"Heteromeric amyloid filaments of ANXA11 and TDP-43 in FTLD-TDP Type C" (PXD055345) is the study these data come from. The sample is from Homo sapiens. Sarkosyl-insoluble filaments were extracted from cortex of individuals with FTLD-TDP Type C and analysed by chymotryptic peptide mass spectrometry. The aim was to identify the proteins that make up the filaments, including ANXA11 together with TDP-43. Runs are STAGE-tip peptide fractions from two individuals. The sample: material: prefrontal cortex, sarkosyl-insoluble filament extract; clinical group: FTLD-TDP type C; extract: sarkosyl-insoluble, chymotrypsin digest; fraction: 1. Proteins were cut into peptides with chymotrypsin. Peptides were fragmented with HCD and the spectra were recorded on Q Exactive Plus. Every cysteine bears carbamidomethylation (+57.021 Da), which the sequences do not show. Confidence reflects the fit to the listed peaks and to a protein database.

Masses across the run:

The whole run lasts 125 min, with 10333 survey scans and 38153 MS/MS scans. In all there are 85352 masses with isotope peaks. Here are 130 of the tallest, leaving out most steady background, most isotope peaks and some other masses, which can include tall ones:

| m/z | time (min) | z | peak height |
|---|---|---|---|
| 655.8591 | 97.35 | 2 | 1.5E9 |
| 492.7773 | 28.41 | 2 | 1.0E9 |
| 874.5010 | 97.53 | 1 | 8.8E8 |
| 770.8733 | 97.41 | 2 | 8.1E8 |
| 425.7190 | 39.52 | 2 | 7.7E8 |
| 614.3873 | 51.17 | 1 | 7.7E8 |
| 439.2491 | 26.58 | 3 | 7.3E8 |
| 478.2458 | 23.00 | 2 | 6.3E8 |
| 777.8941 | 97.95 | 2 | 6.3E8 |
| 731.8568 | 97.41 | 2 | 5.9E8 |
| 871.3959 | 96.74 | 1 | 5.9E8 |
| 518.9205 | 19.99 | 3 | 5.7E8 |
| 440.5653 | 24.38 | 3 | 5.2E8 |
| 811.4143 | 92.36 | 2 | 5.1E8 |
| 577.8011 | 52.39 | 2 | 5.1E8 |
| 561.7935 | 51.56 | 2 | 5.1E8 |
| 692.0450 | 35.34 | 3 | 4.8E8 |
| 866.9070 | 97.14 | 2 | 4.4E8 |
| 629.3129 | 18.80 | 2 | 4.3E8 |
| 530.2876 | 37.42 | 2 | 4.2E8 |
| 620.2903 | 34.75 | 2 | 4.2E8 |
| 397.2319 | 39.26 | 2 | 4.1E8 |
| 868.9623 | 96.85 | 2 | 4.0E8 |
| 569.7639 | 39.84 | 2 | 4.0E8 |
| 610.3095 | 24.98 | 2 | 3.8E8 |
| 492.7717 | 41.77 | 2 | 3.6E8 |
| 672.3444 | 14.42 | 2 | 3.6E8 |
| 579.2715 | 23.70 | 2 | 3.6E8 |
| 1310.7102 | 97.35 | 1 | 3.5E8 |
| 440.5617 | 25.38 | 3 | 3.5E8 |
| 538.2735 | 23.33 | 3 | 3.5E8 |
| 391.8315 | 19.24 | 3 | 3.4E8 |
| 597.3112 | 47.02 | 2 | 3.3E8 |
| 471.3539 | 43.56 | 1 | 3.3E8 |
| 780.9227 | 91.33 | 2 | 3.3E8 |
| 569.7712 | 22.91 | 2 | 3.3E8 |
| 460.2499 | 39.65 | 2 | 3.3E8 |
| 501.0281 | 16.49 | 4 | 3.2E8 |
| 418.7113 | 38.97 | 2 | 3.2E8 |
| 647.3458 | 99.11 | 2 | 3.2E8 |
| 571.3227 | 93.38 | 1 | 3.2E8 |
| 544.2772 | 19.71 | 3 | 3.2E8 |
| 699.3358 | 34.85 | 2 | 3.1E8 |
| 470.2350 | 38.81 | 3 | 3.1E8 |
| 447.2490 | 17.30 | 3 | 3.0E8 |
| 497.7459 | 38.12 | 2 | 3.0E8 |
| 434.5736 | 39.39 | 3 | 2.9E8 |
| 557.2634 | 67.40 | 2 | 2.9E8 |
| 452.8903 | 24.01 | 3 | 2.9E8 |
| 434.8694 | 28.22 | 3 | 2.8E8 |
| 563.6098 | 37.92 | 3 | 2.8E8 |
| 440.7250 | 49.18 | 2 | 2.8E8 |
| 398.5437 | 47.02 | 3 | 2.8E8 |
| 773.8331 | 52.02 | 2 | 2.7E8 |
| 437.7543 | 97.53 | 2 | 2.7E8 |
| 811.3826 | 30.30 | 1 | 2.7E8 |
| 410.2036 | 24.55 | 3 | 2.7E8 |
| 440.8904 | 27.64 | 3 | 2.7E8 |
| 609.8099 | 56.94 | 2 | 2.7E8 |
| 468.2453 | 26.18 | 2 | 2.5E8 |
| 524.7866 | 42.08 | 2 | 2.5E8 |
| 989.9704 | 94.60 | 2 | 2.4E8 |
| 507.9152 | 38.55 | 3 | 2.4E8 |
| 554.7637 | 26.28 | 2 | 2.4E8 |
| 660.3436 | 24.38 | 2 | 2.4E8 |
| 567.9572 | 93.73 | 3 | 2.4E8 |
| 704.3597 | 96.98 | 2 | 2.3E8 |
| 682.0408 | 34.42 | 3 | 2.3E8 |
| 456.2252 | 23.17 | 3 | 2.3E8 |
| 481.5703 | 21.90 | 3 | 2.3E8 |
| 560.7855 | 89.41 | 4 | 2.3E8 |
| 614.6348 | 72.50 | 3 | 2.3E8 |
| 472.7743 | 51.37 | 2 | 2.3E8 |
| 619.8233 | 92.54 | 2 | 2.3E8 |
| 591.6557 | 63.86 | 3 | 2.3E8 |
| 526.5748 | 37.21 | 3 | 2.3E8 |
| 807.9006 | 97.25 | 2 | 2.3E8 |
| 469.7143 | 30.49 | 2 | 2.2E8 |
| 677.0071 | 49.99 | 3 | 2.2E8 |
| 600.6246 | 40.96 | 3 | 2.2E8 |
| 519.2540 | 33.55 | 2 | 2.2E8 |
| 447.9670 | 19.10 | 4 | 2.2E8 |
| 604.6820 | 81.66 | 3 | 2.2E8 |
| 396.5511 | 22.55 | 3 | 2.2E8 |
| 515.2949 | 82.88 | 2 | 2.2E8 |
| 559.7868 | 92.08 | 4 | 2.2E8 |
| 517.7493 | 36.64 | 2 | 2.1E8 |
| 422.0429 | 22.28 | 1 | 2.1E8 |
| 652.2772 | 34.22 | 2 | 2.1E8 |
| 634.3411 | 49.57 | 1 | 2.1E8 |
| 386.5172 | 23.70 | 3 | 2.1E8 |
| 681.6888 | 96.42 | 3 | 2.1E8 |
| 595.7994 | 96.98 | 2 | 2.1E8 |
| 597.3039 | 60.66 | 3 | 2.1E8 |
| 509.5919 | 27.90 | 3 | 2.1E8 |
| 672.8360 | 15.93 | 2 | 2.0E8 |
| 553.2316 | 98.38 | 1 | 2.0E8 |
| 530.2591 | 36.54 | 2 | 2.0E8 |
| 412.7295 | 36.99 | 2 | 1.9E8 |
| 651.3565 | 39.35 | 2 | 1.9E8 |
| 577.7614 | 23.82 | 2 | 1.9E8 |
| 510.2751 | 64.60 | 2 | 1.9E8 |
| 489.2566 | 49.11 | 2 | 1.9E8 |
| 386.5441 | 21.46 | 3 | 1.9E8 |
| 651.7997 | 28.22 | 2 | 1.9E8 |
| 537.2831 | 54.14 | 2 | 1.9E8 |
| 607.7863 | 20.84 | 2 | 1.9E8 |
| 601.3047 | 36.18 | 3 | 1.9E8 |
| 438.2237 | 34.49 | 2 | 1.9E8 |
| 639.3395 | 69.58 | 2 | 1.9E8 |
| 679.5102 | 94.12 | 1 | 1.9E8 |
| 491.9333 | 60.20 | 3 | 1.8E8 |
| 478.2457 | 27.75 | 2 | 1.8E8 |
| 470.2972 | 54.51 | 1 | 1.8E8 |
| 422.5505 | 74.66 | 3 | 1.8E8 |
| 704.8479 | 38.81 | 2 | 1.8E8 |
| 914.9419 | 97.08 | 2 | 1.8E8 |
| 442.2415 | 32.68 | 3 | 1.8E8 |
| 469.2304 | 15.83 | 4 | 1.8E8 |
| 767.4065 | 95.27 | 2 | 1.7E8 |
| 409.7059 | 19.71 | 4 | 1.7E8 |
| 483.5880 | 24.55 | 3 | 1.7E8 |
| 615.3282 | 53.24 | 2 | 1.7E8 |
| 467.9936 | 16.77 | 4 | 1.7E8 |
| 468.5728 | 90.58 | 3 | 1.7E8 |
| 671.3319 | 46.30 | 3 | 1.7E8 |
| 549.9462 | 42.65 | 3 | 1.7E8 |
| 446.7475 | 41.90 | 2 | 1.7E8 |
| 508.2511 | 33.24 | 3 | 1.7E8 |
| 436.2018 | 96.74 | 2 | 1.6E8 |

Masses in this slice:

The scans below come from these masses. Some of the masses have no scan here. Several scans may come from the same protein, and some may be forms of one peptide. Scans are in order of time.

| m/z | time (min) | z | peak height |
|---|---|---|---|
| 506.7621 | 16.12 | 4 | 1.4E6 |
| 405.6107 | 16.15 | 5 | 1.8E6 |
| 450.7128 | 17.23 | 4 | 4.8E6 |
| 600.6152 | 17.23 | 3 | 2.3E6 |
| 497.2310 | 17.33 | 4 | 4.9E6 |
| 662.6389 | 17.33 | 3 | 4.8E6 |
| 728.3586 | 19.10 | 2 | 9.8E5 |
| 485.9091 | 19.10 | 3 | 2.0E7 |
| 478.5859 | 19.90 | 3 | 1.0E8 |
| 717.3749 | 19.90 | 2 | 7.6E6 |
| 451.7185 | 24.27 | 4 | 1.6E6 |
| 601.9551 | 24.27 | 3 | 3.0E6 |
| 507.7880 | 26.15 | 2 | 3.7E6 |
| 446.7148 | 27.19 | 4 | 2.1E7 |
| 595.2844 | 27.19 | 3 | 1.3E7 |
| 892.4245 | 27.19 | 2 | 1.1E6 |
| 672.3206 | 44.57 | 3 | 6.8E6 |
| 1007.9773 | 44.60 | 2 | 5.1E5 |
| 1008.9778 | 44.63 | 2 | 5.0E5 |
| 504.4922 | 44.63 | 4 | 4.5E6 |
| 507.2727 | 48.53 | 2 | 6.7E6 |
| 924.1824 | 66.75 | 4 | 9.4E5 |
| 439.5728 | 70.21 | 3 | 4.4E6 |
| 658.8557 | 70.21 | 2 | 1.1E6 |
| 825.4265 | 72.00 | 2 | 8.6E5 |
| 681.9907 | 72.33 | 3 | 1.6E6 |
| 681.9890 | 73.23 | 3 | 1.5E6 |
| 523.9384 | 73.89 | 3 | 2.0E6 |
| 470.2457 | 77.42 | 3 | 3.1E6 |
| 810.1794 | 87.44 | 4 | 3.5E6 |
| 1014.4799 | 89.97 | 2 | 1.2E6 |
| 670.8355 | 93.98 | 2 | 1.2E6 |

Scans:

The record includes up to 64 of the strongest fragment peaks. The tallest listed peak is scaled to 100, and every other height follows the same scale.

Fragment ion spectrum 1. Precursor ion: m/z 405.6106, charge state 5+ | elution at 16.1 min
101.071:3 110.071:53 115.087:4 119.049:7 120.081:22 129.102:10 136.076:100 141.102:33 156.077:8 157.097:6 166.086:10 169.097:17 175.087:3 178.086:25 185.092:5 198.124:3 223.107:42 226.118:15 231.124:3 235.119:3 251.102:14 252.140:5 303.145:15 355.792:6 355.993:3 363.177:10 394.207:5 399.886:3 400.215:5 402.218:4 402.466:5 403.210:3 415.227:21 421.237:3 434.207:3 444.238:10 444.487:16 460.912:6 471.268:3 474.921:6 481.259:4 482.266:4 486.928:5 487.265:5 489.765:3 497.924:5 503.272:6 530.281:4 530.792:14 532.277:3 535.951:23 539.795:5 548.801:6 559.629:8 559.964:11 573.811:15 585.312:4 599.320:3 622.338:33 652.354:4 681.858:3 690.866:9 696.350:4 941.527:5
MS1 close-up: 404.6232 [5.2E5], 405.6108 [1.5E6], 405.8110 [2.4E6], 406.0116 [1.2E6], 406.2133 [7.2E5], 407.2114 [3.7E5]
Likeliest peptide: YSPAPQHPPAHKQGPKHF
Estimated confidence: 99%
Annotated peaks:
166.086: y1+
303.145: y2+
585.312: y5+
421.237: y7++
489.765: y8++
573.811: y10++
622.338: y11++
415.227: y11+++
690.866: y12++
460.912: y12+++
535.951: y14+++
559.629: y15+++
251.102: b2+
696.350: y6-NH3+
223.107: a2+
141.102: PA-CO internal
157.097: SP-CO internal
169.097: PA internal
185.092: SP internal
198.124: PQ-CO internal
226.118: PQ internal
235.119: HP internal
363.177: PQH internal
394.207: PAPQ internal
403.210: HPPA internal
101.071: Q immonium
110.071: H immonium
120.081: F immonium
136.076: Y immonium
559.964: y15+++ 13C

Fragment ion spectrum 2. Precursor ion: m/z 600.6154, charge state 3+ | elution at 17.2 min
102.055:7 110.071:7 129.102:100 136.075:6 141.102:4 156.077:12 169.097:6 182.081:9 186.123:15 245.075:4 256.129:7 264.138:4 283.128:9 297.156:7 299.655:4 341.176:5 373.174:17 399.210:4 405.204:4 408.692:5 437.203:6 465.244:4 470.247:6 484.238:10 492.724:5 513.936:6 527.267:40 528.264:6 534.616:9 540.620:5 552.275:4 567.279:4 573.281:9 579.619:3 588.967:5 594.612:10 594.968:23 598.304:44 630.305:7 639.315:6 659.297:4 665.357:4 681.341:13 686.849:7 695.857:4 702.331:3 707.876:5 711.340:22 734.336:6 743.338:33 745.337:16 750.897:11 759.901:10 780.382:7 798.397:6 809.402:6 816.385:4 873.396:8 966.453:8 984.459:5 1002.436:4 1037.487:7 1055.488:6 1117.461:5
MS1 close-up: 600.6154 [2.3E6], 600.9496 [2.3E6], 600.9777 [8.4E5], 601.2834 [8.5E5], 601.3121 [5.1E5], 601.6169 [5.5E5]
Likeliest peptide: EGKPASLDEGAM[+15.9949]AGARSH
Estimated confidence: 99%
Annotated peaks:
156.077: y1+
399.210: y3+
470.247: y4+
527.267: y5+
264.138: y5++
598.304: y6+
299.655: y6++
745.337: y7+
373.174: y7++
816.385: y8+
408.692: y8++
873.396: y9+
437.203: y9++
1002.436: y10+
1117.461: y11+
659.297: y13++
743.338: y15++
798.397: b8+
984.459: b10+
1055.488: b11+
681.341: y7-CH4SO+
341.176: y7-CH4SO++
809.402: y9-CH4SO+
405.204: y9-CH4SO++
492.724: y10-H2O++
711.340: y15-CH4SO++
734.336: y15-H2O++
297.156: b3-H2O+
465.244: b5-H2O+
552.275: b6-H2O+
665.357: b7-H2O+
780.382: b8-H2O+
966.453: b10-H2O+
1037.487: b11-H2O+
102.055: a1+
594.612: precursor-H2O+++
141.102: PA-CO internal
169.097: PA internal
186.123: GK internal
245.075: DE internal
256.129: PAS internal
484.238: PASLD internal
110.071: H immonium

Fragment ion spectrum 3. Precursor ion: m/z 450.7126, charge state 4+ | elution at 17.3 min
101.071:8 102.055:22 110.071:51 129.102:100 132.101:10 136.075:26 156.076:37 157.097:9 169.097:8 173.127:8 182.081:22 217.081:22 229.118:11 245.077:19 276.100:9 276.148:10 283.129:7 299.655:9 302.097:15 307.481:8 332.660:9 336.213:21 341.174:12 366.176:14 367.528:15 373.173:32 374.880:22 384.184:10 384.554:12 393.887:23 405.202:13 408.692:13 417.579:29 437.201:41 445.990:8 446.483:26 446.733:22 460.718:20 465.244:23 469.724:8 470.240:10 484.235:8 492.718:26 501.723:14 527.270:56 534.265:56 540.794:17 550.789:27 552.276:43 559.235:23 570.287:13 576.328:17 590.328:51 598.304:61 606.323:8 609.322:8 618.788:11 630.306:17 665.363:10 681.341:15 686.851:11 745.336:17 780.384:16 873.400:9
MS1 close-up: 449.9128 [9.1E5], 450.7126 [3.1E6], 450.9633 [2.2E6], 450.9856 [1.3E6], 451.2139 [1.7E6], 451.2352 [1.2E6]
Same neutral mass as scan 2, at another charge and at about the same time. The peaks in common include that scan's y5+, y6+, y6++, y7+, y7++, y8++, y9+ and y9++.
Likeliest peptide: EGKPASLDEGAM[+15.9949]AGARSH
Estimated confidence: 99%
Annotated peaks:
156.076: y1+
470.240: y4+
527.270: y5+
598.304: y6+
299.655: y6++
745.336: y7+
373.173: y7++
408.692: y8++
873.400: y9+
437.201: y9++
501.723: y10++
559.235: y11++
570.287: b6+
681.341: y7-CH4SO+
341.174: y7-CH4SO++
405.202: y9-CH4SO++
469.724: y10-CH4SO++
492.718: y10-H2O++
465.244: b5-H2O+
552.276: b6-H2O+
665.363: b7-H2O+
780.384: b8-H2O+
102.055: a1+
276.100: GAM[+15.9949] internal
302.097: DEG internal
484.235: PASLD internal
110.071: H immonium

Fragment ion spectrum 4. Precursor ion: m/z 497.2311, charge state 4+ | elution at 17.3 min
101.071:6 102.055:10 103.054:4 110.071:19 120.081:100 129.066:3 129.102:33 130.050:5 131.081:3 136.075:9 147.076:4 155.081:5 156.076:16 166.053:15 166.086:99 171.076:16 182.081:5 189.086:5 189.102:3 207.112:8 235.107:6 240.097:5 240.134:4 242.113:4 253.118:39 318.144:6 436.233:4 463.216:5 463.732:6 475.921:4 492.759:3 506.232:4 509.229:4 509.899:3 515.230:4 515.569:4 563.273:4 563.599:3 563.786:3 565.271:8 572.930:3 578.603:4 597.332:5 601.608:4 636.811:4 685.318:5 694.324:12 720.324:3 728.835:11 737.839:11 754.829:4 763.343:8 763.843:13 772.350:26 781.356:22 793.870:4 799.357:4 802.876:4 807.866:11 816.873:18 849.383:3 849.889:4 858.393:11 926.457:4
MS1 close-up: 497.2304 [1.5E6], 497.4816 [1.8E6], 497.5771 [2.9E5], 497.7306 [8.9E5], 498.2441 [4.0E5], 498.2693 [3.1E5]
Likeliest peptide: EKRESKEQQEDSSATSF
Estimated confidence: 90%
Annotated peaks:
166.086: y1+
253.118: y2+
636.811: b10++
694.324: b11++
463.216: b11+++
737.839: b12++
781.356: b13++
816.873: b14++
578.603: b15+++
235.107: y2-H2O+
240.134: b2-H2O+
685.318: b11-H2O++
728.835: b12-H2O++
772.350: b13-H2O++
807.866: b14-H2O++
858.393: b15-H2O++
102.055: a1+
171.076: TS-H2O internal
189.086: TS internal
101.071: Q immonium
120.081: F immonium

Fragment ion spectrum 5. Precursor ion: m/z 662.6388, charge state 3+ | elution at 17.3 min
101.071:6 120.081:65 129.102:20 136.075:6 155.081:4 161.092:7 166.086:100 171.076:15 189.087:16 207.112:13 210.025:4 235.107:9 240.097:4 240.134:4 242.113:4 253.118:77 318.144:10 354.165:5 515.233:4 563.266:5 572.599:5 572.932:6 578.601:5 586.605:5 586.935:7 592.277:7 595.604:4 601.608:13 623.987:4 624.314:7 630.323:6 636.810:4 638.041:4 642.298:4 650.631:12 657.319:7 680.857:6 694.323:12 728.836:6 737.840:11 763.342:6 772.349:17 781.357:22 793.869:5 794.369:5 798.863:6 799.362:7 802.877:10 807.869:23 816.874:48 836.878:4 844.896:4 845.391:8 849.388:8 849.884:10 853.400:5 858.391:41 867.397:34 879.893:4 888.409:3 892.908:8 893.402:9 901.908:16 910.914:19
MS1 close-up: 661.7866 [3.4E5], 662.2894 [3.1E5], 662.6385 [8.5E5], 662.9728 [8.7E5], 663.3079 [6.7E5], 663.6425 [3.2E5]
Same neutral mass as scan 4, at another charge and at about the same time. Shared peaks include scan 4's b10++, b11++, b12++, b13++, b14++, y1+ and y2+.
Likeliest peptide: EKRESKEQQEDSSATSF
Estimated confidence: 99%
Annotated peaks:
166.086: y1+
253.118: y2+
354.165: y3+
630.323: b5+
636.810: b10++
694.323: b11++
737.840: b12++
781.357: b13++
816.874: b14++
867.397: b15++
910.914: b16++
235.107: y2-H2O+
240.134: b2-H2O+
728.836: b12-H2O++
772.349: b13-H2O++
807.869: b14-H2O++
858.391: b15-H2O++
901.908: b16-H2O++
161.092: TS-CO internal
171.076: TS-H2O internal
189.087: TS internal
101.071: Q immonium
120.081: F immonium

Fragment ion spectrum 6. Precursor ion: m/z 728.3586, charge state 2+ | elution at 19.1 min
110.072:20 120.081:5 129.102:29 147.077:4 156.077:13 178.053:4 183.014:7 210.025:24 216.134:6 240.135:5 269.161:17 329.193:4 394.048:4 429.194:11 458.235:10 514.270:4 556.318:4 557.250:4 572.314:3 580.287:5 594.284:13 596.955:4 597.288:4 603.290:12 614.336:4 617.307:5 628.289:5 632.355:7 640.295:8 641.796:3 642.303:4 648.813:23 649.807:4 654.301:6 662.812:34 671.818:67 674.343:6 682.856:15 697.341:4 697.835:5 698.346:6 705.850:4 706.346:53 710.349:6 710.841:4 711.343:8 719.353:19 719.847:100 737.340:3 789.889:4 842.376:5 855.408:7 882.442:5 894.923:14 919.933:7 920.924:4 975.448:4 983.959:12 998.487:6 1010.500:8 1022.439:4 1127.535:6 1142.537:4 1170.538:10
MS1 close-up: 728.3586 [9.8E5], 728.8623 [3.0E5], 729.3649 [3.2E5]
Likeliest peptide: TARERDVAQCHL
Estimated confidence: 99%
Annotated peaks:
269.161: y2+
429.194: y3+
557.250: y4+
628.289: y5+
842.376: y7+
998.487: y8+
1127.535: y9+
329.193: b3+
458.235: b4+
614.336: b5+
514.270: b9++
594.284: b10++
662.812: b11++
882.442: b8-NH3+
1010.500: b9-NH3+
1170.538: b10-NH3+
654.301: b11-NH3++
719.353: precursor-H2O++
719.847: precursor-NH3++
110.072: H immonium

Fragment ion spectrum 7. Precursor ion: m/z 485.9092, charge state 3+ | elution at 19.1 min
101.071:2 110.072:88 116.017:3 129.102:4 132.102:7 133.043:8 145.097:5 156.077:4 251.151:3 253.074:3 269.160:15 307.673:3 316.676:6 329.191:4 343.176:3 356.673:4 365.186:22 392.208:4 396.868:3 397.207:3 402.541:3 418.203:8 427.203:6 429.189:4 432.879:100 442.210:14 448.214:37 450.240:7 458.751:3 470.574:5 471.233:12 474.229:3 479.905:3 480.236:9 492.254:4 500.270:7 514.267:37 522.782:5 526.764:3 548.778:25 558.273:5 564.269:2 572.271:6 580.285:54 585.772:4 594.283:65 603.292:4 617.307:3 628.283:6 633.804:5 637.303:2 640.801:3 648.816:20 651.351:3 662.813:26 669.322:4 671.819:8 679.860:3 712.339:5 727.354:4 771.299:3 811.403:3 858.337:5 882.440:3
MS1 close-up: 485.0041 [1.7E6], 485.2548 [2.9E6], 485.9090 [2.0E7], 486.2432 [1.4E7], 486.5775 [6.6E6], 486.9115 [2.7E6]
The same neutral mass as scan 6, at another charge and at about the same time. Recurring here: scan 6's b3+, b9++, b10++, b11++, y2+, y3+ and y5+.
Likeliest peptide: TARERDVAQCHL
Estimated confidence: 99%
Annotated peaks:
132.102: y1+
269.160: y2+
429.189: y3+
628.283: y5+
727.354: y6+
564.269: y9++
329.191: b3+
307.673: b5++
365.186: b6++
450.240: b8++
514.267: b9++
594.283: b10++
662.813: b11++
251.151: y2-H2O+
633.804: y10-NH3++
669.322: y11-NH3++
712.339: b6-NH3+
356.673: b6-NH3++
811.403: b7-NH3+
882.440: b8-NH3+
585.772: b10-NH3++
145.097: a2+
479.905: precursor-H2O+++
480.236: precursor-NH3+++
101.071: Q immonium
110.072: H immonium
133.043: C(cam) immonium

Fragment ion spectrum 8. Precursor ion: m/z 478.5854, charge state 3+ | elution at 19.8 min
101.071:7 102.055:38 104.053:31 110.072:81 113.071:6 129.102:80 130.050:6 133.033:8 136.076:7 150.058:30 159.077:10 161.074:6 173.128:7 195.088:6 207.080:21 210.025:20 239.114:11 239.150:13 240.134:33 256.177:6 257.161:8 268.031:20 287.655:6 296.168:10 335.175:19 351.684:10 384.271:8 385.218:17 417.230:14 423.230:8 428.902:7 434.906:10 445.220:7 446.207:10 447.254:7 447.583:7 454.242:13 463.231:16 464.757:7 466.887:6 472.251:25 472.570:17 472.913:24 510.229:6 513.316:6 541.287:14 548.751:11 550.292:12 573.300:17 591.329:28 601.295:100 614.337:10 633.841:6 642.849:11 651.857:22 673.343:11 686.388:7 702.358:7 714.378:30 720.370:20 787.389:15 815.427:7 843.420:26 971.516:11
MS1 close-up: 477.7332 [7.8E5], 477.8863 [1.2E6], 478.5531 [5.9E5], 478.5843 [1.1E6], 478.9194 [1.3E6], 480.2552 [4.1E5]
Likeliest peptide: RVESELEKQKGM
Estimated confidence: 99%
Annotated peaks:
150.058: y1+
207.080: y2+
335.175: y3+
463.231: y4+
591.329: y5+
296.168: y5++
720.370: y6+
417.230: y7++
256.177: b2+
385.218: b3+
472.251: b4+
601.295: b5+
714.378: b6+
843.420: b7+
971.516: b8+
550.292: b9++
614.337: b10++
642.849: b11++
445.220: y4-H2O+
446.207: y4-NH3+
287.655: y5-NH3++
702.358: y6-H2O+
351.684: y6-H2O++
239.150: b2-NH3+
454.242: b4-H2O+
541.287: b9-H2O++
633.841: b11-H2O++
573.300: a5+
686.388: a6+
815.427: a7+
472.913: precursor-NH3+++
257.161: KQ internal
101.071: Q immonium
102.055: E immonium
104.053: M immonium

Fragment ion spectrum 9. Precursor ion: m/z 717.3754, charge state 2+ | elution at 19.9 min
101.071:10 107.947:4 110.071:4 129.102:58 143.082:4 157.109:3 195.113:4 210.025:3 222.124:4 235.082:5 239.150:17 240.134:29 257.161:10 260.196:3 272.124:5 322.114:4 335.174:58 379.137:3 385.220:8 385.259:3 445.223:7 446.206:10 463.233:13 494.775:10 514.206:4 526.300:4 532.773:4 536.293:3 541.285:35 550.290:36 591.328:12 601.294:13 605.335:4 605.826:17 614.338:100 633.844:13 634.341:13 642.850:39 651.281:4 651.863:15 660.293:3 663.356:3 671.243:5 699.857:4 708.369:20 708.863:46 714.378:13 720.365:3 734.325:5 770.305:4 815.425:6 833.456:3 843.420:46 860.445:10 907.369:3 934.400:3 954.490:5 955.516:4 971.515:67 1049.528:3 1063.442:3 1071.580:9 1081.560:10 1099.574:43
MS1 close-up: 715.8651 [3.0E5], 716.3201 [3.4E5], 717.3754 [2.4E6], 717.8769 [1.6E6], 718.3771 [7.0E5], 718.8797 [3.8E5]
The same neutral mass as scan 8, at another charge and at about the same time. Shared peaks include that scan's b8+, b9++, b10++, b11++, y3+, y4+, y5+ and y6+.
Likeliest peptide: RVESELEKQKGM
Estimated confidence: 99%
Annotated peaks:
335.174: y3+
463.233: y4+
591.328: y5+
720.365: y6+
833.456: y7+
1049.528: y9+
385.220: b3+
601.294: b5+
714.378: b6+
843.420: b7+
971.515: b8+
1099.574: b9+
550.290: b9++
614.338: b10++
642.850: b11++
445.223: y4-H2O+
446.206: y4-NH3+
239.150: b2-NH3+
954.490: b8-NH3+
1081.560: b9-H2O+
541.285: b9-H2O++
605.335: b10-H2O++
605.826: b10-NH3++
633.844: b11-H2O++
634.341: b11-NH3++
815.425: a7+
1071.580: a9+
708.369: precursor-H2O++
708.863: precursor-NH3++
257.161: KQ internal
385.259: KQK internal
101.071: Q immonium

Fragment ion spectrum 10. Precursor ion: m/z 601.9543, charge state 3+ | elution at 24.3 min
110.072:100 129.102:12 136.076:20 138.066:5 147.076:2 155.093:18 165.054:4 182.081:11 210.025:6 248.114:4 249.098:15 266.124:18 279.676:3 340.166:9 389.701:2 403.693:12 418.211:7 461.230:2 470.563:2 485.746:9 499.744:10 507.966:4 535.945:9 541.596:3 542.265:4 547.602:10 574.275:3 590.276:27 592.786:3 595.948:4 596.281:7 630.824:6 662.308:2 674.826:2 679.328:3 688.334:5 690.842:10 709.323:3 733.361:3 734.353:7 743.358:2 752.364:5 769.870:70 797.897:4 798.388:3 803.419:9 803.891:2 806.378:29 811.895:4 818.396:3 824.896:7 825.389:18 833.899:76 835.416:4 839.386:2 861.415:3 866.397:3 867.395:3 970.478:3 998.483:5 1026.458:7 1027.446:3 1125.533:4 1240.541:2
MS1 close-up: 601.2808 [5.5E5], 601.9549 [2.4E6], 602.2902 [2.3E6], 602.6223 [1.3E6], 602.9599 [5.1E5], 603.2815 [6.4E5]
Likeliest peptide: HQAARDVGYPNREGAY
Estimated confidence: 99%
Annotated peaks:
182.081: y1+
709.323: y6+
806.378: y7+
403.693: y7++
1026.458: y9+
1125.533: y10+
734.353: y13++
769.870: y14++
833.899: y15++
266.124: b2+
679.328: b6+
340.166: b6++
389.701: b7++
835.416: b8+
418.211: b8++
998.483: b9+
499.744: b9++
811.895: b15++
824.896: y15-H2O++
825.389: y15-NH3++
248.114: b2-H2O+
249.098: b2-NH3+
818.396: b8-NH3+
674.826: b12-NH3++
970.478: a9+
595.948: precursor-H2O+++
596.281: precursor-NH3+++
110.072: H immonium
136.076: Y immonium

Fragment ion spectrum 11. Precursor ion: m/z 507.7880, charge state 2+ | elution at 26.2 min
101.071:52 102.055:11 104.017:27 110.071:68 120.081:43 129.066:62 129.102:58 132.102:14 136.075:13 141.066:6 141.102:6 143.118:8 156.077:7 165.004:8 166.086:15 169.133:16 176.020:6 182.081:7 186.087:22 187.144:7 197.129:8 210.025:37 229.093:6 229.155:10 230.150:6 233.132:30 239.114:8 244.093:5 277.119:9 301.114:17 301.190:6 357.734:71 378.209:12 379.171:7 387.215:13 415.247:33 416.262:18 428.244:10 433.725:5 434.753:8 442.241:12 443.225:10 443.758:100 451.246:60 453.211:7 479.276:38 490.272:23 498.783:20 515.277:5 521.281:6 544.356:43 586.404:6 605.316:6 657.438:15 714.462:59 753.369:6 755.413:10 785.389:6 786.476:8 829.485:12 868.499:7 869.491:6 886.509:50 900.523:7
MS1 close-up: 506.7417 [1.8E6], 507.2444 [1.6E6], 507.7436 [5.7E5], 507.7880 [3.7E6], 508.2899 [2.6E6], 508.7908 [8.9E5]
Likeliest peptide: GAGDGLKRGAL
Estimated confidence: 99%
Annotated peaks:
132.102: y1+
416.262: y4+
544.356: y5+
657.438: y6+
714.462: y7+
357.734: y7++
829.485: y8+
415.247: y8++
886.509: y9+
443.758: y9++
479.276: y10++
129.066: b2+
186.087: b3+
301.114: b4+
755.413: b8+
378.209: b8++
442.241: b10++
868.499: y9-H2O+
869.491: y9-NH3+
434.753: y9-H2O++
453.211: b6-H2O+
433.725: b10-NH3++
101.071: a2+
498.783: precursor-H2O++
244.093: AGD internal

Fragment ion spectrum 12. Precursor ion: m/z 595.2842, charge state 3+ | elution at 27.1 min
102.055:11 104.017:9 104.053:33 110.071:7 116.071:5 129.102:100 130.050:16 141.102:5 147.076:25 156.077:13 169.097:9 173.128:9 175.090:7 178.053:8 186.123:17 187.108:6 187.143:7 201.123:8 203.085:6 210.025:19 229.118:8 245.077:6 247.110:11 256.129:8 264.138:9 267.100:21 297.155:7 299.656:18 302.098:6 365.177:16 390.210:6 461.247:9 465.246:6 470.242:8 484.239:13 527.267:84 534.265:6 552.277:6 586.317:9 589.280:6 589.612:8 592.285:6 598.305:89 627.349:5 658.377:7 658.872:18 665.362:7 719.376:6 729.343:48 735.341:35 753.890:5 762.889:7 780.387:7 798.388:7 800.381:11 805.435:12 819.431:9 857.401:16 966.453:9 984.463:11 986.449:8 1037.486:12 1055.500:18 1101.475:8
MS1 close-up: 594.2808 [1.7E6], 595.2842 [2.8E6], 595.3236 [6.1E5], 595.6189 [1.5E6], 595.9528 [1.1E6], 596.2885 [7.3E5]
Compared with scan 3, the neutral mass is about 15.99 Da lighter. Shared peaks include that scan's y1+, y4+, y5+, y6+ and y6++. Shifted by that mass, divided by the ion's charge: scan 3's y7+ to 729.343, y7++ to 365.177, y9+ to 857.401.
Likeliest peptide: EGKPASLDEGAMAGARSH
Estimated confidence: 99%
Annotated peaks:
156.077: y1+
470.242: y4+
527.267: y5+
264.138: y5++
598.305: y6+
299.656: y6++
729.343: y7+
365.177: y7++
800.381: y8+
857.401: y9+
986.449: y10+
1101.475: y11+
735.341: y15++
984.463: b10+
1055.500: b11+
297.155: b3-H2O+
465.246: b5-H2O+
552.277: b6-H2O+
665.362: b7-H2O+
780.387: b8-H2O+
966.453: b10-H2O+
1037.486: b11-H2O+
102.055: a1+
589.280: precursor-H2O+++
589.612: precursor-NH3+++
141.102: PA-CO internal
169.097: PA internal
173.128: SL-CO internal
175.090: AM-CO internal
186.123: GK internal
201.123: SL internal
203.085: AM internal
229.118: LD internal
245.077: DE internal
256.129: PAS internal
302.098: DEG internal
484.239: PASLD internal
104.053: M immonium
110.071: H immonium

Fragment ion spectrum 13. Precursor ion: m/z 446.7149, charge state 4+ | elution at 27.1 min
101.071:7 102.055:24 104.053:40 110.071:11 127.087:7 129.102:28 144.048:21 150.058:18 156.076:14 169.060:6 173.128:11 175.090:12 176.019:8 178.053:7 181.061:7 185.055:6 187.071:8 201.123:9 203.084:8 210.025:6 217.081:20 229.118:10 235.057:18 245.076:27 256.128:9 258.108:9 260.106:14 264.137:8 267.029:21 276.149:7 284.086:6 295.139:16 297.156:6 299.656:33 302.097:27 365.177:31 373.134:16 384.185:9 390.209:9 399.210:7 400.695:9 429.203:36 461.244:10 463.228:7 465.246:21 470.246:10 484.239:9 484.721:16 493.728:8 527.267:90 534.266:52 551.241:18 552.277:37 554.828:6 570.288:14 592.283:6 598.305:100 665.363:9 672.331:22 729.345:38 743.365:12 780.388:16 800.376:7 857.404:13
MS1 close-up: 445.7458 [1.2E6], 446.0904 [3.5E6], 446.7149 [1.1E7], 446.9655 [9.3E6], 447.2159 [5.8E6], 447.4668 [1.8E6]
The same neutral mass as scan 12, at another charge and at about the same time. Shared peaks include that scan's y5+, y5++, y6+, y6++, y7+, y7++, y8+ and y9+.
Likeliest peptide: EGKPASLDEGAMAGARSH
Estimated confidence: 99%
Annotated peaks:
156.076: y1+
399.210: y3+
470.246: y4+
527.267: y5+
264.137: y5++
598.305: y6+
299.656: y6++
729.345: y7+
365.177: y7++
800.376: y8+
400.695: y8++
857.404: y9+
429.203: y9++
493.728: y10++
551.241: y11++
187.071: b2+
570.288: b6+
484.721: y10-H2O++
169.060: b2-H2O+
297.156: b3-H2O+
465.246: b5-H2O+
665.363: b7-H2O+
780.388: b8-H2O+
102.055: a1+
173.128: SL-CO internal
175.090: AM-CO internal
201.123: SL internal
203.084: AM internal
217.081: DE-CO internal
229.118: LD internal
245.076: DE internal
256.128: PAS internal
258.108: EGA internal
260.106: GAM internal
284.086: DEG-H2O internal
302.097: DEG internal
373.134: DEGA internal
484.239: PASLD internal
104.053: M immonium
110.071: H immonium

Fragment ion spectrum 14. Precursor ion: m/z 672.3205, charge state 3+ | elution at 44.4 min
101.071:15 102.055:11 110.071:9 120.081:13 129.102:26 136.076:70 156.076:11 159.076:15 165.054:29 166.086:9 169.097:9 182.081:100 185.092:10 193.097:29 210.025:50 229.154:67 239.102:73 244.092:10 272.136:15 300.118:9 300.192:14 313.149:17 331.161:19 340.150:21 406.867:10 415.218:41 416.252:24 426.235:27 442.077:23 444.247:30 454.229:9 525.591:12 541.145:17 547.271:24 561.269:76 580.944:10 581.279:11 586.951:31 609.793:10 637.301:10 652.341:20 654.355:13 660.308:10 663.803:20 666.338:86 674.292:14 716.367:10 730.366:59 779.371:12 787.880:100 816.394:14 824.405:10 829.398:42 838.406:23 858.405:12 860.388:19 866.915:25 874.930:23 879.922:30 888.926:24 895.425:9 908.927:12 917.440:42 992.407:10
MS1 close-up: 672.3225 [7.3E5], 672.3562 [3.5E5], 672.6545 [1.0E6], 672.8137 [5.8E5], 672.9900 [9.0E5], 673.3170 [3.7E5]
Likeliest peptide: RDKERDASYPLQDTTGY
Estimated confidence: 99%
Annotated peaks:
182.081: y1+
239.102: y2+
340.150: y3+
272.136: b2+
561.269: b9++
609.793: b10++
666.338: b11++
730.366: b12++
787.880: b13++
838.406: b14++
888.926: b15++
917.440: b16++
829.398: b14-H2O++
879.922: b15-H2O++
908.927: b16-NH3++
159.076: AS internal
244.092: QD internal
454.229: PLQD internal
101.071: Q immonium
102.055: E immonium
136.076: Y immonium

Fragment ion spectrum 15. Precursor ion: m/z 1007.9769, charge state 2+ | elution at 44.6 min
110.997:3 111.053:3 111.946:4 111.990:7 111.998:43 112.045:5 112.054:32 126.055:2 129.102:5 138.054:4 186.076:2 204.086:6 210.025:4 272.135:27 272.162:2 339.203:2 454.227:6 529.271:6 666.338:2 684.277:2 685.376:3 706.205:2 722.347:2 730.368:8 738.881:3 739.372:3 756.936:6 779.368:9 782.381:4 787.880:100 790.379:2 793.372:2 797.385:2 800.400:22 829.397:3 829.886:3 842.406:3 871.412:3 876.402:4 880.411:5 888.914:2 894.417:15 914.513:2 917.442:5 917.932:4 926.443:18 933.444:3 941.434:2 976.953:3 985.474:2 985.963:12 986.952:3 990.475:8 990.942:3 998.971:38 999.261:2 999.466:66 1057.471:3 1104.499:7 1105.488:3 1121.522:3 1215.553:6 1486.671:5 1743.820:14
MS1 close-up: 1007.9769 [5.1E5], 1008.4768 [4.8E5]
The same neutral mass as scan 14, at another charge and at about the same time. Recurring here: that scan's b2+, b11++, b12++, b13++, b15++ and b16++.
Likeliest peptide: RDKERDASYPLQDTTGY
Estimated confidence: 99%
Annotated peaks:
684.277: y6+
894.417: y8+
1057.471: y9+
1215.553: y11+
1486.671: y13+
1743.820: y15+
272.135: b2+
529.271: b4+
685.376: b5+
800.400: b6+
1121.522: b9+
666.338: b11++
730.368: b12++
787.880: b13++
888.914: b15++
917.442: b16++
779.368: y7-H2O+
876.402: y8-H2O+
782.381: b6-H2O+
941.434: b8-NH3+
1104.499: b9-NH3+
829.397: b14-H2O++
829.886: b14-NH3++
880.411: b15-NH3++
998.971: precursor-H2O++
999.466: precursor-NH3++
339.203: PLQ internal
454.227: PLQD internal

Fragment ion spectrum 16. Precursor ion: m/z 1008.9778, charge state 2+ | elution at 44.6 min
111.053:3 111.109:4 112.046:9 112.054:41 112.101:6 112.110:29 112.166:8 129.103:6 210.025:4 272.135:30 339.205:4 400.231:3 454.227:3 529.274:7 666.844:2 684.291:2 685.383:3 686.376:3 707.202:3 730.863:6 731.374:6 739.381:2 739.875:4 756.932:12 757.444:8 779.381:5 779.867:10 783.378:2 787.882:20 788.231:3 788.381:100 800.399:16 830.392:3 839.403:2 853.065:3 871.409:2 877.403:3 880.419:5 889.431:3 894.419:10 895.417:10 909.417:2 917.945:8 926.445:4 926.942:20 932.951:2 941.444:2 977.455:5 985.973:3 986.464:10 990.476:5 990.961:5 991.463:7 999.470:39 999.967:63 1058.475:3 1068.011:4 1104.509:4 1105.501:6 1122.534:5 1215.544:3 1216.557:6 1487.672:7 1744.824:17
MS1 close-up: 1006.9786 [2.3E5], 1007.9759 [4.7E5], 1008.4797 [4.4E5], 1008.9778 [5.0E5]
Likeliest peptide: RDKERDASYPLQDTTGY selected as M+2
Estimated confidence: 60%
Competing matches: RDKERDASYPLQ[+0.9840]DTTGY selected as M+1 [35%]
Annotated peaks under the best match:
684.291: y6+
894.419: y8+
1215.544: y11+
272.135: b2+
400.231: b3+
529.274: b4+
685.383: b5+
800.399: b6+
787.882: b13++
877.403: y8-NH3+
783.378: b6-NH3+
941.444: b8-NH3+
1104.509: b9-NH3+
880.419: b15-NH3++
999.470: precursor-NH3++
339.205: PLQ internal
454.227: PLQD internal
788.381: b13++ 13C
895.417: y8+ 13C
999.967: precursor-NH3++ 13C
1216.557: y11+ 13C

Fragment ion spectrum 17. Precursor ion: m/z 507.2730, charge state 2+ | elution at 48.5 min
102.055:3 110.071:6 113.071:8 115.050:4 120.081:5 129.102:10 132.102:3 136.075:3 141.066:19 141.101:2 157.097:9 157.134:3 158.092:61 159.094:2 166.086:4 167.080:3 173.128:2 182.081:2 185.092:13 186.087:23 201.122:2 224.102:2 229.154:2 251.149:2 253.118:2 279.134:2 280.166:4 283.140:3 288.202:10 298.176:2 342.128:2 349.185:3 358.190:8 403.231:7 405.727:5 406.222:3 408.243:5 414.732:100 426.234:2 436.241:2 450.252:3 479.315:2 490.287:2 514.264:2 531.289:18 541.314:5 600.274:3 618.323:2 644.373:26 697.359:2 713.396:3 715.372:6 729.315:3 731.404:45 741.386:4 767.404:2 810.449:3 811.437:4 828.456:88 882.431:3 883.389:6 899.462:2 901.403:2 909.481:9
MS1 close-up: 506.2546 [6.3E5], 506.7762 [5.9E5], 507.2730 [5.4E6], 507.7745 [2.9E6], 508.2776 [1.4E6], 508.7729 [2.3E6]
Likeliest peptide: NAPSLQDRL
Estimated confidence: 99%
Annotated peaks:
132.102: y1+
288.202: y2+
403.231: y3+
531.289: y4+
644.373: y5+
731.404: y6+
828.456: y7+
414.732: y7++
450.252: y8++
186.087: b2+
283.140: b3+
514.264: y4-NH3+
713.396: y6-H2O+
810.449: y7-H2O+
811.437: y7-NH3+
405.727: y7-H2O++
406.222: y7-NH3++
158.092: a2+
157.097: PS-CO internal
167.080: PS-H2O internal
173.128: SL-CO internal
185.092: PS internal
201.122: SL internal
280.166: PSL-H2O internal
298.176: PSL internal
426.234: PSLQ internal
697.359: PSLQDR internal
159.094: a2+ 13C

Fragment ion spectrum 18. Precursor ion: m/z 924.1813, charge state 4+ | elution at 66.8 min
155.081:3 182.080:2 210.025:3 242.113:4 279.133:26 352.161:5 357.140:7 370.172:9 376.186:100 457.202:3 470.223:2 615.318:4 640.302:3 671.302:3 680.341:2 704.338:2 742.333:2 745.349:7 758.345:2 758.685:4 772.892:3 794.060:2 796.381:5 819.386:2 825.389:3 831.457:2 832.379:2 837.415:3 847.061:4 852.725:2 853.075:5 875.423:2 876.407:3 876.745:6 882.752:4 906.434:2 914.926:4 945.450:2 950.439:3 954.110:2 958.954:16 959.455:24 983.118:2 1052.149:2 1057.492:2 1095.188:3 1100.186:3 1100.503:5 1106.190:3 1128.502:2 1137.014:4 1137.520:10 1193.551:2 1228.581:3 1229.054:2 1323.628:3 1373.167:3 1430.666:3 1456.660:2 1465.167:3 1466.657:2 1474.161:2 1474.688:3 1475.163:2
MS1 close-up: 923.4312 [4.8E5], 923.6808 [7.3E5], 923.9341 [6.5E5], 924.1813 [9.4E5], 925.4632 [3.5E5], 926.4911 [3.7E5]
Likeliest peptide: QRKSDGENSRTVSVEGDAPGSDLSTAVDSPGSQPPY selected as M+3
Estimated confidence: 75%
Competing matches: QRKSDGEN[+0.9840]SRTVSVEGDAPGSDLSTAVDSPGSQPPY selected as M+2 [10%]
Annotated peaks under the best match:
182.080: y1+
279.133: y2+
376.186: y3+
745.349: y7+
832.379: y8+
615.318: b5+
772.892: b14++
837.415: b15++
958.954: b18++
1137.014: b22++
758.345: b22+++
1193.551: b23++
914.926: b17-NH3++
950.439: b18-NH3++
1128.502: b22-NH3++
1465.167: b29-NH3++
155.081: PG internal
242.113: PGS internal
357.140: PGSD internal
370.172: PGSQ internal
470.223: PGSDL internal
758.685: b22+++ 13C
959.455: b18++ 13C
1137.520: b22++ 13C

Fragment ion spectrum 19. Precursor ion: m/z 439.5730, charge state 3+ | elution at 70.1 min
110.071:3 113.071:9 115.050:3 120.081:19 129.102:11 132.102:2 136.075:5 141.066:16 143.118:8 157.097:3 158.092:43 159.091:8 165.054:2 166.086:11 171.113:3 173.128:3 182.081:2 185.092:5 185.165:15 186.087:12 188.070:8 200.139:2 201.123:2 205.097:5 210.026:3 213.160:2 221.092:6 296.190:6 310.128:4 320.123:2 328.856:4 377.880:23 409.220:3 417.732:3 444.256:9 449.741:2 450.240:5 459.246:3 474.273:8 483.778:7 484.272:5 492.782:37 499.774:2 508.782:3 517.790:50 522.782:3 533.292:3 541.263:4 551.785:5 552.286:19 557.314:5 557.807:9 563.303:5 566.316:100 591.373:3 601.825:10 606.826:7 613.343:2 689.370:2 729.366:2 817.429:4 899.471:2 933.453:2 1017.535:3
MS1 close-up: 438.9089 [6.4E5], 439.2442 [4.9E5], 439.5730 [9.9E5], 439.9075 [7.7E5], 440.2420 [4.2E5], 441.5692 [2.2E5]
Relative to scan 17, the neutral mass is about 303.17 Da heavier. The peaks in common include scan 17's b2+. Moved by the same mass, divided by the ion's charge: scan 17's y2+ to 591.373 (y4+ here), y7++ to 566.316 (y9++ here).
Likeliest peptide: NAPSLQDRLRF
Estimated confidence: 99%
Annotated peaks:
166.086: y1+
591.373: y4+
296.190: y4++
417.732: y6++
474.273: y7++
517.790: y8++
566.316: y9++
377.880: y9+++
186.087: b2+
689.370: y5-NH3+
817.429: y6-NH3+
409.220: y6-NH3++
508.782: y8-H2O++
557.314: y9-H2O++
557.807: y9-NH3++
158.092: a2+
157.097: PS-CO internal
173.128: SL-CO internal
185.092: PS internal
201.123: SL internal
541.263: PSLQD internal
120.081: F immonium

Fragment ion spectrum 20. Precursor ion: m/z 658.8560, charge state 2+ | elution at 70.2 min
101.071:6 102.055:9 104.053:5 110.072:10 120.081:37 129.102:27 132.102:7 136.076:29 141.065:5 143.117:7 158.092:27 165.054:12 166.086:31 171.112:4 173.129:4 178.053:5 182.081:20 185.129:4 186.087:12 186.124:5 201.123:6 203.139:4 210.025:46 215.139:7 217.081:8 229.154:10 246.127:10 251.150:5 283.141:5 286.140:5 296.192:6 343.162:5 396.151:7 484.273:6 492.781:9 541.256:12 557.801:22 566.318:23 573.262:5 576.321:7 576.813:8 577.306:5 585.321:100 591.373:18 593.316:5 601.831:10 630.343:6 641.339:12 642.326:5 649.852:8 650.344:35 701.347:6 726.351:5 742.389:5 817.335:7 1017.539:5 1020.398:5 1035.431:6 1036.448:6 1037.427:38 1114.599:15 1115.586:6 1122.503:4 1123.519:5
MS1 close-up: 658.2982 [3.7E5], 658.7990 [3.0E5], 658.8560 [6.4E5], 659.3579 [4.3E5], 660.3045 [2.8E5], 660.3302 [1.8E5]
Same neutral mass as scan 19, in a different charge state and at about the same time. Shared peaks include scan 19's b2+, y1+, y4+ and y9++.
Likeliest peptide: NAPSLQDRLRF
Estimated confidence: 99%
Annotated peaks:
166.086: y1+
591.373: y4+
566.318: y9++
601.831: y10++
186.087: b2+
283.141: b3+
726.351: b7+
576.321: b10++
1017.539: y8-NH3+
1114.599: y9-NH3+
557.801: y9-NH3++
593.316: b6-H2O+
158.092: a2+
649.852: precursor-H2O++
650.344: precursor-NH3++
101.071: Q immonium
120.081: F immonium

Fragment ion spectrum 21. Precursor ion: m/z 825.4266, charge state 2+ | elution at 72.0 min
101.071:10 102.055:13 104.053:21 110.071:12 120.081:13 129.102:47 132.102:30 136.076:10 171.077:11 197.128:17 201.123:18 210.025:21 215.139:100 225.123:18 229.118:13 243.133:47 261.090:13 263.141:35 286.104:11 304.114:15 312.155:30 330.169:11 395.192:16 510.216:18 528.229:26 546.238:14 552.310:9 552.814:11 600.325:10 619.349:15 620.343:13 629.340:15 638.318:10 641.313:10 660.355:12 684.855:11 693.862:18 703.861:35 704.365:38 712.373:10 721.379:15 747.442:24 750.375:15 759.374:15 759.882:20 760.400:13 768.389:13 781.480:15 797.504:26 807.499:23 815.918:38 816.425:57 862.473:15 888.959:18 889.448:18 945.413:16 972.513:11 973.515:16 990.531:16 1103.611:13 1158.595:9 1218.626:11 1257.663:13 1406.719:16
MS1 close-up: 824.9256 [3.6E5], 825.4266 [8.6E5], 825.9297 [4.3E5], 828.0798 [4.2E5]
Likeliest peptide: ELSTDLQDKKVEML selected as M+1
Estimated confidence: 99%
Annotated peaks:
132.102: y1+
263.141: y2+
619.349: y5+
747.442: y6+
862.473: y7+
990.531: y8+
1103.611: y9+
552.310: y9++
1218.626: y10+
660.355: y11++
1406.719: y12+
703.861: y12++
760.400: y13++
243.133: b2+
330.169: b3+
546.238: b5+
1158.595: b10+
1257.663: b11+
629.340: b11++
693.862: b12++
759.374: b13++
972.513: y8-H2O+
973.515: y8-NH3+
225.123: b2-H2O+
312.155: b3-H2O+
528.229: b5-H2O+
641.313: b6-H2O+
620.343: b11-H2O++
684.855: b12-H2O++
750.375: b13-H2O++
102.055: a1+
215.139: a2+
815.918: precursor-H2O++
816.425: precursor-NH3++
201.123: LS internal
229.118: DL internal
261.090: EM internal
286.104: STD-H2O internal
304.114: STD internal
101.071: Q immonium
104.053: M immonium
552.814: y9++ 13C
704.365: y12++ 13C
759.882: b13++ 13C

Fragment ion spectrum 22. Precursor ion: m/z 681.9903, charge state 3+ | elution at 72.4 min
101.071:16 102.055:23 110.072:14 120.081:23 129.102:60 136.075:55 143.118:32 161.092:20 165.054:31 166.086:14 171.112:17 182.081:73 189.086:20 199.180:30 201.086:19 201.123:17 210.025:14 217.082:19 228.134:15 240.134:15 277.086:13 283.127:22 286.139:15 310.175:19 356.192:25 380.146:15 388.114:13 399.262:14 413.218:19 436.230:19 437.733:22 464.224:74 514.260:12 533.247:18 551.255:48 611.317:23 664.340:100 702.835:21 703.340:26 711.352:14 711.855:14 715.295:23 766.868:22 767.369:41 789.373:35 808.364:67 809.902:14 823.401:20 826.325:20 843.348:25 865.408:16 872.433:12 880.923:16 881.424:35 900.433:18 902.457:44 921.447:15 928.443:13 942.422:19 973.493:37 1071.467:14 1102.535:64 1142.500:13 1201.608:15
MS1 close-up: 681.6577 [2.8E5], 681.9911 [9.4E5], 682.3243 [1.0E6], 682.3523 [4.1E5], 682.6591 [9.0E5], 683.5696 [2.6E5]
Likeliest peptide: TSDLRESIAEVQEM[+15.9949]EKY
Estimated confidence: 99%
Annotated peaks:
182.081: y1+
310.175: y2+
715.295: y5+
843.348: y6+
942.422: y7+
1071.467: y8+
1142.500: y9+
928.443: y15++
189.086: b2+
789.373: b7+
902.457: b8+
973.493: b9+
1102.535: b10+
1201.608: b11+
826.325: y6-NH3+
161.092: a2+
514.260: DLRE internal
101.071: Q immonium
102.055: E immonium
136.075: Y immonium

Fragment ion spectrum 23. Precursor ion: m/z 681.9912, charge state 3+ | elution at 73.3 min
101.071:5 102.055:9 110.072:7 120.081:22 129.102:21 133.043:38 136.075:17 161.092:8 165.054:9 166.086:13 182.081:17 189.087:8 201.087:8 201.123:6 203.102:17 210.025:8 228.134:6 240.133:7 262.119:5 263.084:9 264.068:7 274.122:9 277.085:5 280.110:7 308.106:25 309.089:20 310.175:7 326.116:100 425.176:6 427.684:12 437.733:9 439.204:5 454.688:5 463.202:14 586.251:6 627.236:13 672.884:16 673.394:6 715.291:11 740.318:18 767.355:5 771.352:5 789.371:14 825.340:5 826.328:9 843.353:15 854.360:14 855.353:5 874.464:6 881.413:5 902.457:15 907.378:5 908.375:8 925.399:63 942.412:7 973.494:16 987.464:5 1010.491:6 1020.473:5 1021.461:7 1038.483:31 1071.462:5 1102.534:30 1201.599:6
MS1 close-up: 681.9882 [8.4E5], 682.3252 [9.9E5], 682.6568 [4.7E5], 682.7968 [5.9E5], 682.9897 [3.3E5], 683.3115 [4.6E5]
Same precursor as scan 22. The peaks in common include scan 22's b10+, b11+, y1+, y2+, y5+, y6+, y7+ and y8+.
Likeliest peptide: TSDLRESIAEVQEM[+15.9949]EKY
Estimated confidence: 99%
Annotated peaks:
182.081: y1+
310.175: y2+
586.251: y4+
715.291: y5+
843.353: y6+
942.412: y7+
1071.462: y8+
189.087: b2+
789.371: b7+
902.457: b8+
973.494: b9+
1102.534: b10+
1201.599: b11+
825.340: y6-H2O+
826.328: y6-NH3+
925.399: y7-NH3+
463.202: y7-NH3++
161.092: a2+
874.464: a8+
101.071: Q immonium
102.055: E immonium
136.075: Y immonium
Likely also present: TGHESDINAICF/2 at m/z 682.30, with y1+ 166.086, y2+ 326.116, b4+ 425.176, b6+ 627.236, b7+ 740.318, b8+ 854.360, b10+ 1038.483

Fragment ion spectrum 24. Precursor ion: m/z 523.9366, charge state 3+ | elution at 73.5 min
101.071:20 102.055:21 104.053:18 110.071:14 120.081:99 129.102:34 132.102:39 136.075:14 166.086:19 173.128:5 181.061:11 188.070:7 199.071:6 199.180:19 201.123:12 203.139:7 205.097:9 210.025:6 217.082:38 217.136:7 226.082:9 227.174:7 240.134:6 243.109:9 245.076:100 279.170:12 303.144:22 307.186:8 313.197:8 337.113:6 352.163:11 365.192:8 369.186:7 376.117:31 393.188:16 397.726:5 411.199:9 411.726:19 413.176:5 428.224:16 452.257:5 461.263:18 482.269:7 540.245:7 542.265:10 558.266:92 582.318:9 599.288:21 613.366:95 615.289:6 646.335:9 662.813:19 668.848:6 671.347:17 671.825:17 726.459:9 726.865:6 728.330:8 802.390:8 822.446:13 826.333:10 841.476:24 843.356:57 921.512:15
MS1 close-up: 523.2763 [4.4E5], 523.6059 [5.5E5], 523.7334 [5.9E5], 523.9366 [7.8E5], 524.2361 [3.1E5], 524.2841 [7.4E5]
Likeliest peptide: RGVDNGEDIPRDLL selected as M+1
Estimated confidence: 90%
Annotated peaks:
132.102: y1+
613.366: y5+
307.186: y5++
841.476: y7+
313.197: b3+
428.224: b4+
542.265: b5+
599.288: b6+
728.330: b7+
843.356: b8+
662.813: b12++
227.174: y2-H2O+
411.199: b4-NH3+
826.333: b8-NH3+
413.176: b8-H2O++
369.186: PRD internal
482.269: DIPR internal
102.055: E immonium

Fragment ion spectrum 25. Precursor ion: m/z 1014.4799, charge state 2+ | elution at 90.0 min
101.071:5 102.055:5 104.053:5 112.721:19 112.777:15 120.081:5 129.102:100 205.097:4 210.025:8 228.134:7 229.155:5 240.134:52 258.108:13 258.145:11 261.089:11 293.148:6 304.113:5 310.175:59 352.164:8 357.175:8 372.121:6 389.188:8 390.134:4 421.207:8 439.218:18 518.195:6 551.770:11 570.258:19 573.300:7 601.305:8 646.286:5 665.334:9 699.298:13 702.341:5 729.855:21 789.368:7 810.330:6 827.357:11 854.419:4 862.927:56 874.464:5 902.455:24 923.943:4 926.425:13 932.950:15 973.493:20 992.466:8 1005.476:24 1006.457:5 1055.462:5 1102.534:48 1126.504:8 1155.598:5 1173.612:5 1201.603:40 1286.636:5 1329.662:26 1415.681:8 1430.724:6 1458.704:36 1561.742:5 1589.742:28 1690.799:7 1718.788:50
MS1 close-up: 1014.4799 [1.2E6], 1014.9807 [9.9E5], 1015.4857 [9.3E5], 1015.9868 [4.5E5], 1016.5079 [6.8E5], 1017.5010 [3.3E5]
Against scan 22, the neutral mass is about 16.00 Da lighter. The peaks in common include that scan's b7+, b8+, b9+, b10+, b11+ and y2+. Moved by the same mass: scan 22's y5+ to 699.298, y6+ to 827.357, y7+ to 926.425, y8+ to 1055.462, y9+ to 1126.504.
Likeliest peptide: TSDLRESIAEVQEMEKY
Estimated confidence: 99%
Annotated peaks:
310.175: y2+
439.218: y3+
570.258: y4+
699.298: y5+
827.357: y6+
926.425: y7+
1055.462: y8+
1126.504: y9+
862.927: y14++
304.113: b3+
573.300: b5+
702.341: b6+
789.368: b7+
902.455: b8+
973.493: b9+
1102.534: b10+
551.770: b10++
1201.603: b11+
601.305: b11++
1329.662: b12+
665.334: b12++
1458.704: b13+
729.855: b13++
1589.742: b14+
1718.788: b15+
923.943: b16++
293.148: y2-NH3+
421.207: y3-H2O+
810.330: y6-NH3+
854.419: y14-NH3++
874.464: a8+
1173.612: a11+
1561.742: a14+
1690.799: a15+
1005.476: precursor-H2O++
228.134: VQ internal
240.134: EK-H2O internal
258.108: QE internal
258.145: EK internal
261.089: EM internal
357.175: EVQ internal
372.121: EME-H2O internal
390.134: EME internal
101.071: Q immonium
102.055: E immonium
104.053: M immonium

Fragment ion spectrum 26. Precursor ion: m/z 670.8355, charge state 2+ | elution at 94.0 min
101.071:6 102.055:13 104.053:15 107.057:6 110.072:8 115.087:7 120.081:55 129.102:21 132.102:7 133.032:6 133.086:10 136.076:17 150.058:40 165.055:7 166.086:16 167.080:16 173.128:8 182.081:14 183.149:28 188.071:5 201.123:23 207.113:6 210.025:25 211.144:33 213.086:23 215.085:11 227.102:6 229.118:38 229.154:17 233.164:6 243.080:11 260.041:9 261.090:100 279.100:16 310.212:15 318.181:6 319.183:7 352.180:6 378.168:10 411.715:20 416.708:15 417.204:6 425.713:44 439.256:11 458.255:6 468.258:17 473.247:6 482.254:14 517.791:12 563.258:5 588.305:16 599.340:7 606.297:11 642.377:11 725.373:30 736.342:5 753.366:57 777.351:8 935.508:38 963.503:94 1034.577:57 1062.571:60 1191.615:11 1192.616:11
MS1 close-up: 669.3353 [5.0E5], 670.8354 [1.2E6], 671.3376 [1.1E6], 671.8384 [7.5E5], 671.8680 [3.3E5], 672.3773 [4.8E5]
Likeliest peptide: SFRQSFPLVEM
Estimated confidence: 99%
Annotated peaks:
150.058: y1+
279.100: y2+
378.168: y3+
588.305: y5+
606.297: b5+
753.366: b6+
425.713: b7++
963.503: b8+
482.254: b8++
1062.571: b9+
1191.615: b10+
261.090: y2-H2O+
736.342: b6-NH3+
416.708: b7-H2O++
417.204: b7-NH3++
207.113: a2+
725.373: a6+
935.508: a8+
1034.577: a9+
183.149: PL-CO internal
201.123: VE-CO internal
211.144: PL internal
229.118: VE internal
310.212: PLV internal
439.256: PLVE internal
101.071: Q immonium
102.055: E immonium
104.053: M immonium
120.081: F immonium
1192.616: b10+ 13C

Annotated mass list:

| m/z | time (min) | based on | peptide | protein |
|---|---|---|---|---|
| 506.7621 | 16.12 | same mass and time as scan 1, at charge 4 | YSPAPQHPPAHKQGPKHF | IQSEC2 |
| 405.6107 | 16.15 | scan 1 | YSPAPQHPPAHKQGPKHF | IQSEC2 |
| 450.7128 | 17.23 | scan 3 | EGKPASLDEGAM[+15.9949]AGARSH | IQSEC2 |
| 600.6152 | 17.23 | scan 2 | EGKPASLDEGAM[+15.9949]AGARSH | IQSEC2 |
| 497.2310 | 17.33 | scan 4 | EKRESKEQQEDSSATSF | IQSEC2 |
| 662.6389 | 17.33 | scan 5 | EKRESKEQQEDSSATSF | IQSEC2 |
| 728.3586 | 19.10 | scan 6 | TARERDVAQCHL | IQSEC2 |
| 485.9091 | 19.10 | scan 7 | TARERDVAQCHL | IQSEC2 |
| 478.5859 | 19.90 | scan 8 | RVESELEKQKGM | IQSEC2 |
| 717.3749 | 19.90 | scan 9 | RVESELEKQKGM | IQSEC2 |
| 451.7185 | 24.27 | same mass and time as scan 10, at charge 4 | HQAARDVGYPNREGAY | IQSEC2 |
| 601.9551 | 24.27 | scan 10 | HQAARDVGYPNREGAY | IQSEC2 |
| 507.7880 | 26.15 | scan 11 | GAGDGLKRGAL | IQSEC2 |
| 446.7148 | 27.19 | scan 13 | EGKPASLDEGAMAGARSH | IQSEC2 |
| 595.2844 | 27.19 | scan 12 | EGKPASLDEGAMAGARSH | IQSEC2 |
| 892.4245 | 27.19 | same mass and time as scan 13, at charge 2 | EGKPASLDEGAMAGARSH | IQSEC2 |
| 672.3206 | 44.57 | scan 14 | RDKERDASYPLQDTTGY | IQSEC2 |
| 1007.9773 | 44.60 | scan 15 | RDKERDASYPLQDTTGY | IQSEC2 |
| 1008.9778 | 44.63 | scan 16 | RDKERDASYPLQDTTGY selected as M+2 (uncertain) | IQSEC2 |
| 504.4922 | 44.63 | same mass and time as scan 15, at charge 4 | RDKERDASYPLQDTTGY | IQSEC2 |
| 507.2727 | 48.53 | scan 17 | NAPSLQDRL | IQSEC2 |
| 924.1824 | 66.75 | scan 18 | QRKSDGENSRTVSVEGDAPGSDLSTAVDSPGSQPPY selected as M+3 (uncertain) | IQSEC2 |
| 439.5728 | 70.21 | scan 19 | NAPSLQDRLRF | IQSEC2 |
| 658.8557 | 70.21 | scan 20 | NAPSLQDRLRF | IQSEC2 |
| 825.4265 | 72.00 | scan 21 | ELSTDLQDKKVEML selected as M+1 | IQSEC2 |
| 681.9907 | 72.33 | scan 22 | TSDLRESIAEVQEM[+15.9949]EKY | IQSEC2 |
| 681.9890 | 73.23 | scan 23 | TSDLRESIAEVQEM[+15.9949]EKY | IQSEC2 |
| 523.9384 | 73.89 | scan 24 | RGVDNGEDIPRDLL selected as M+1 | IQSEC2 |
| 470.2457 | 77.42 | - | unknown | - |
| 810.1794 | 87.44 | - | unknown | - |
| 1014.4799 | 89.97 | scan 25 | TSDLRESIAEVQEMEKY | IQSEC2 |
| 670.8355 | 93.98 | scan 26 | SFRQSFPLVEM | IQSEC2 |

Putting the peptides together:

- Scans 1, 2, 3, 4, 5, 6, 7, 8, 9, 10, 11, 12, 13, 14, 15, 16, 17, 18, 19, 20, 21, 22, 23, 24, 25 and 26: 15 peptides of IQ motif and SEC7 domain-containing protein 2 (IQSEC2, Q5JU85). These scans cover residues 108-123, 131-159, 234-269, 324-337, 407-424, 497-513, 916-929, 1020-1030, 1062-1101, 1130-1140 and 1371-1388 of its 1488 residues.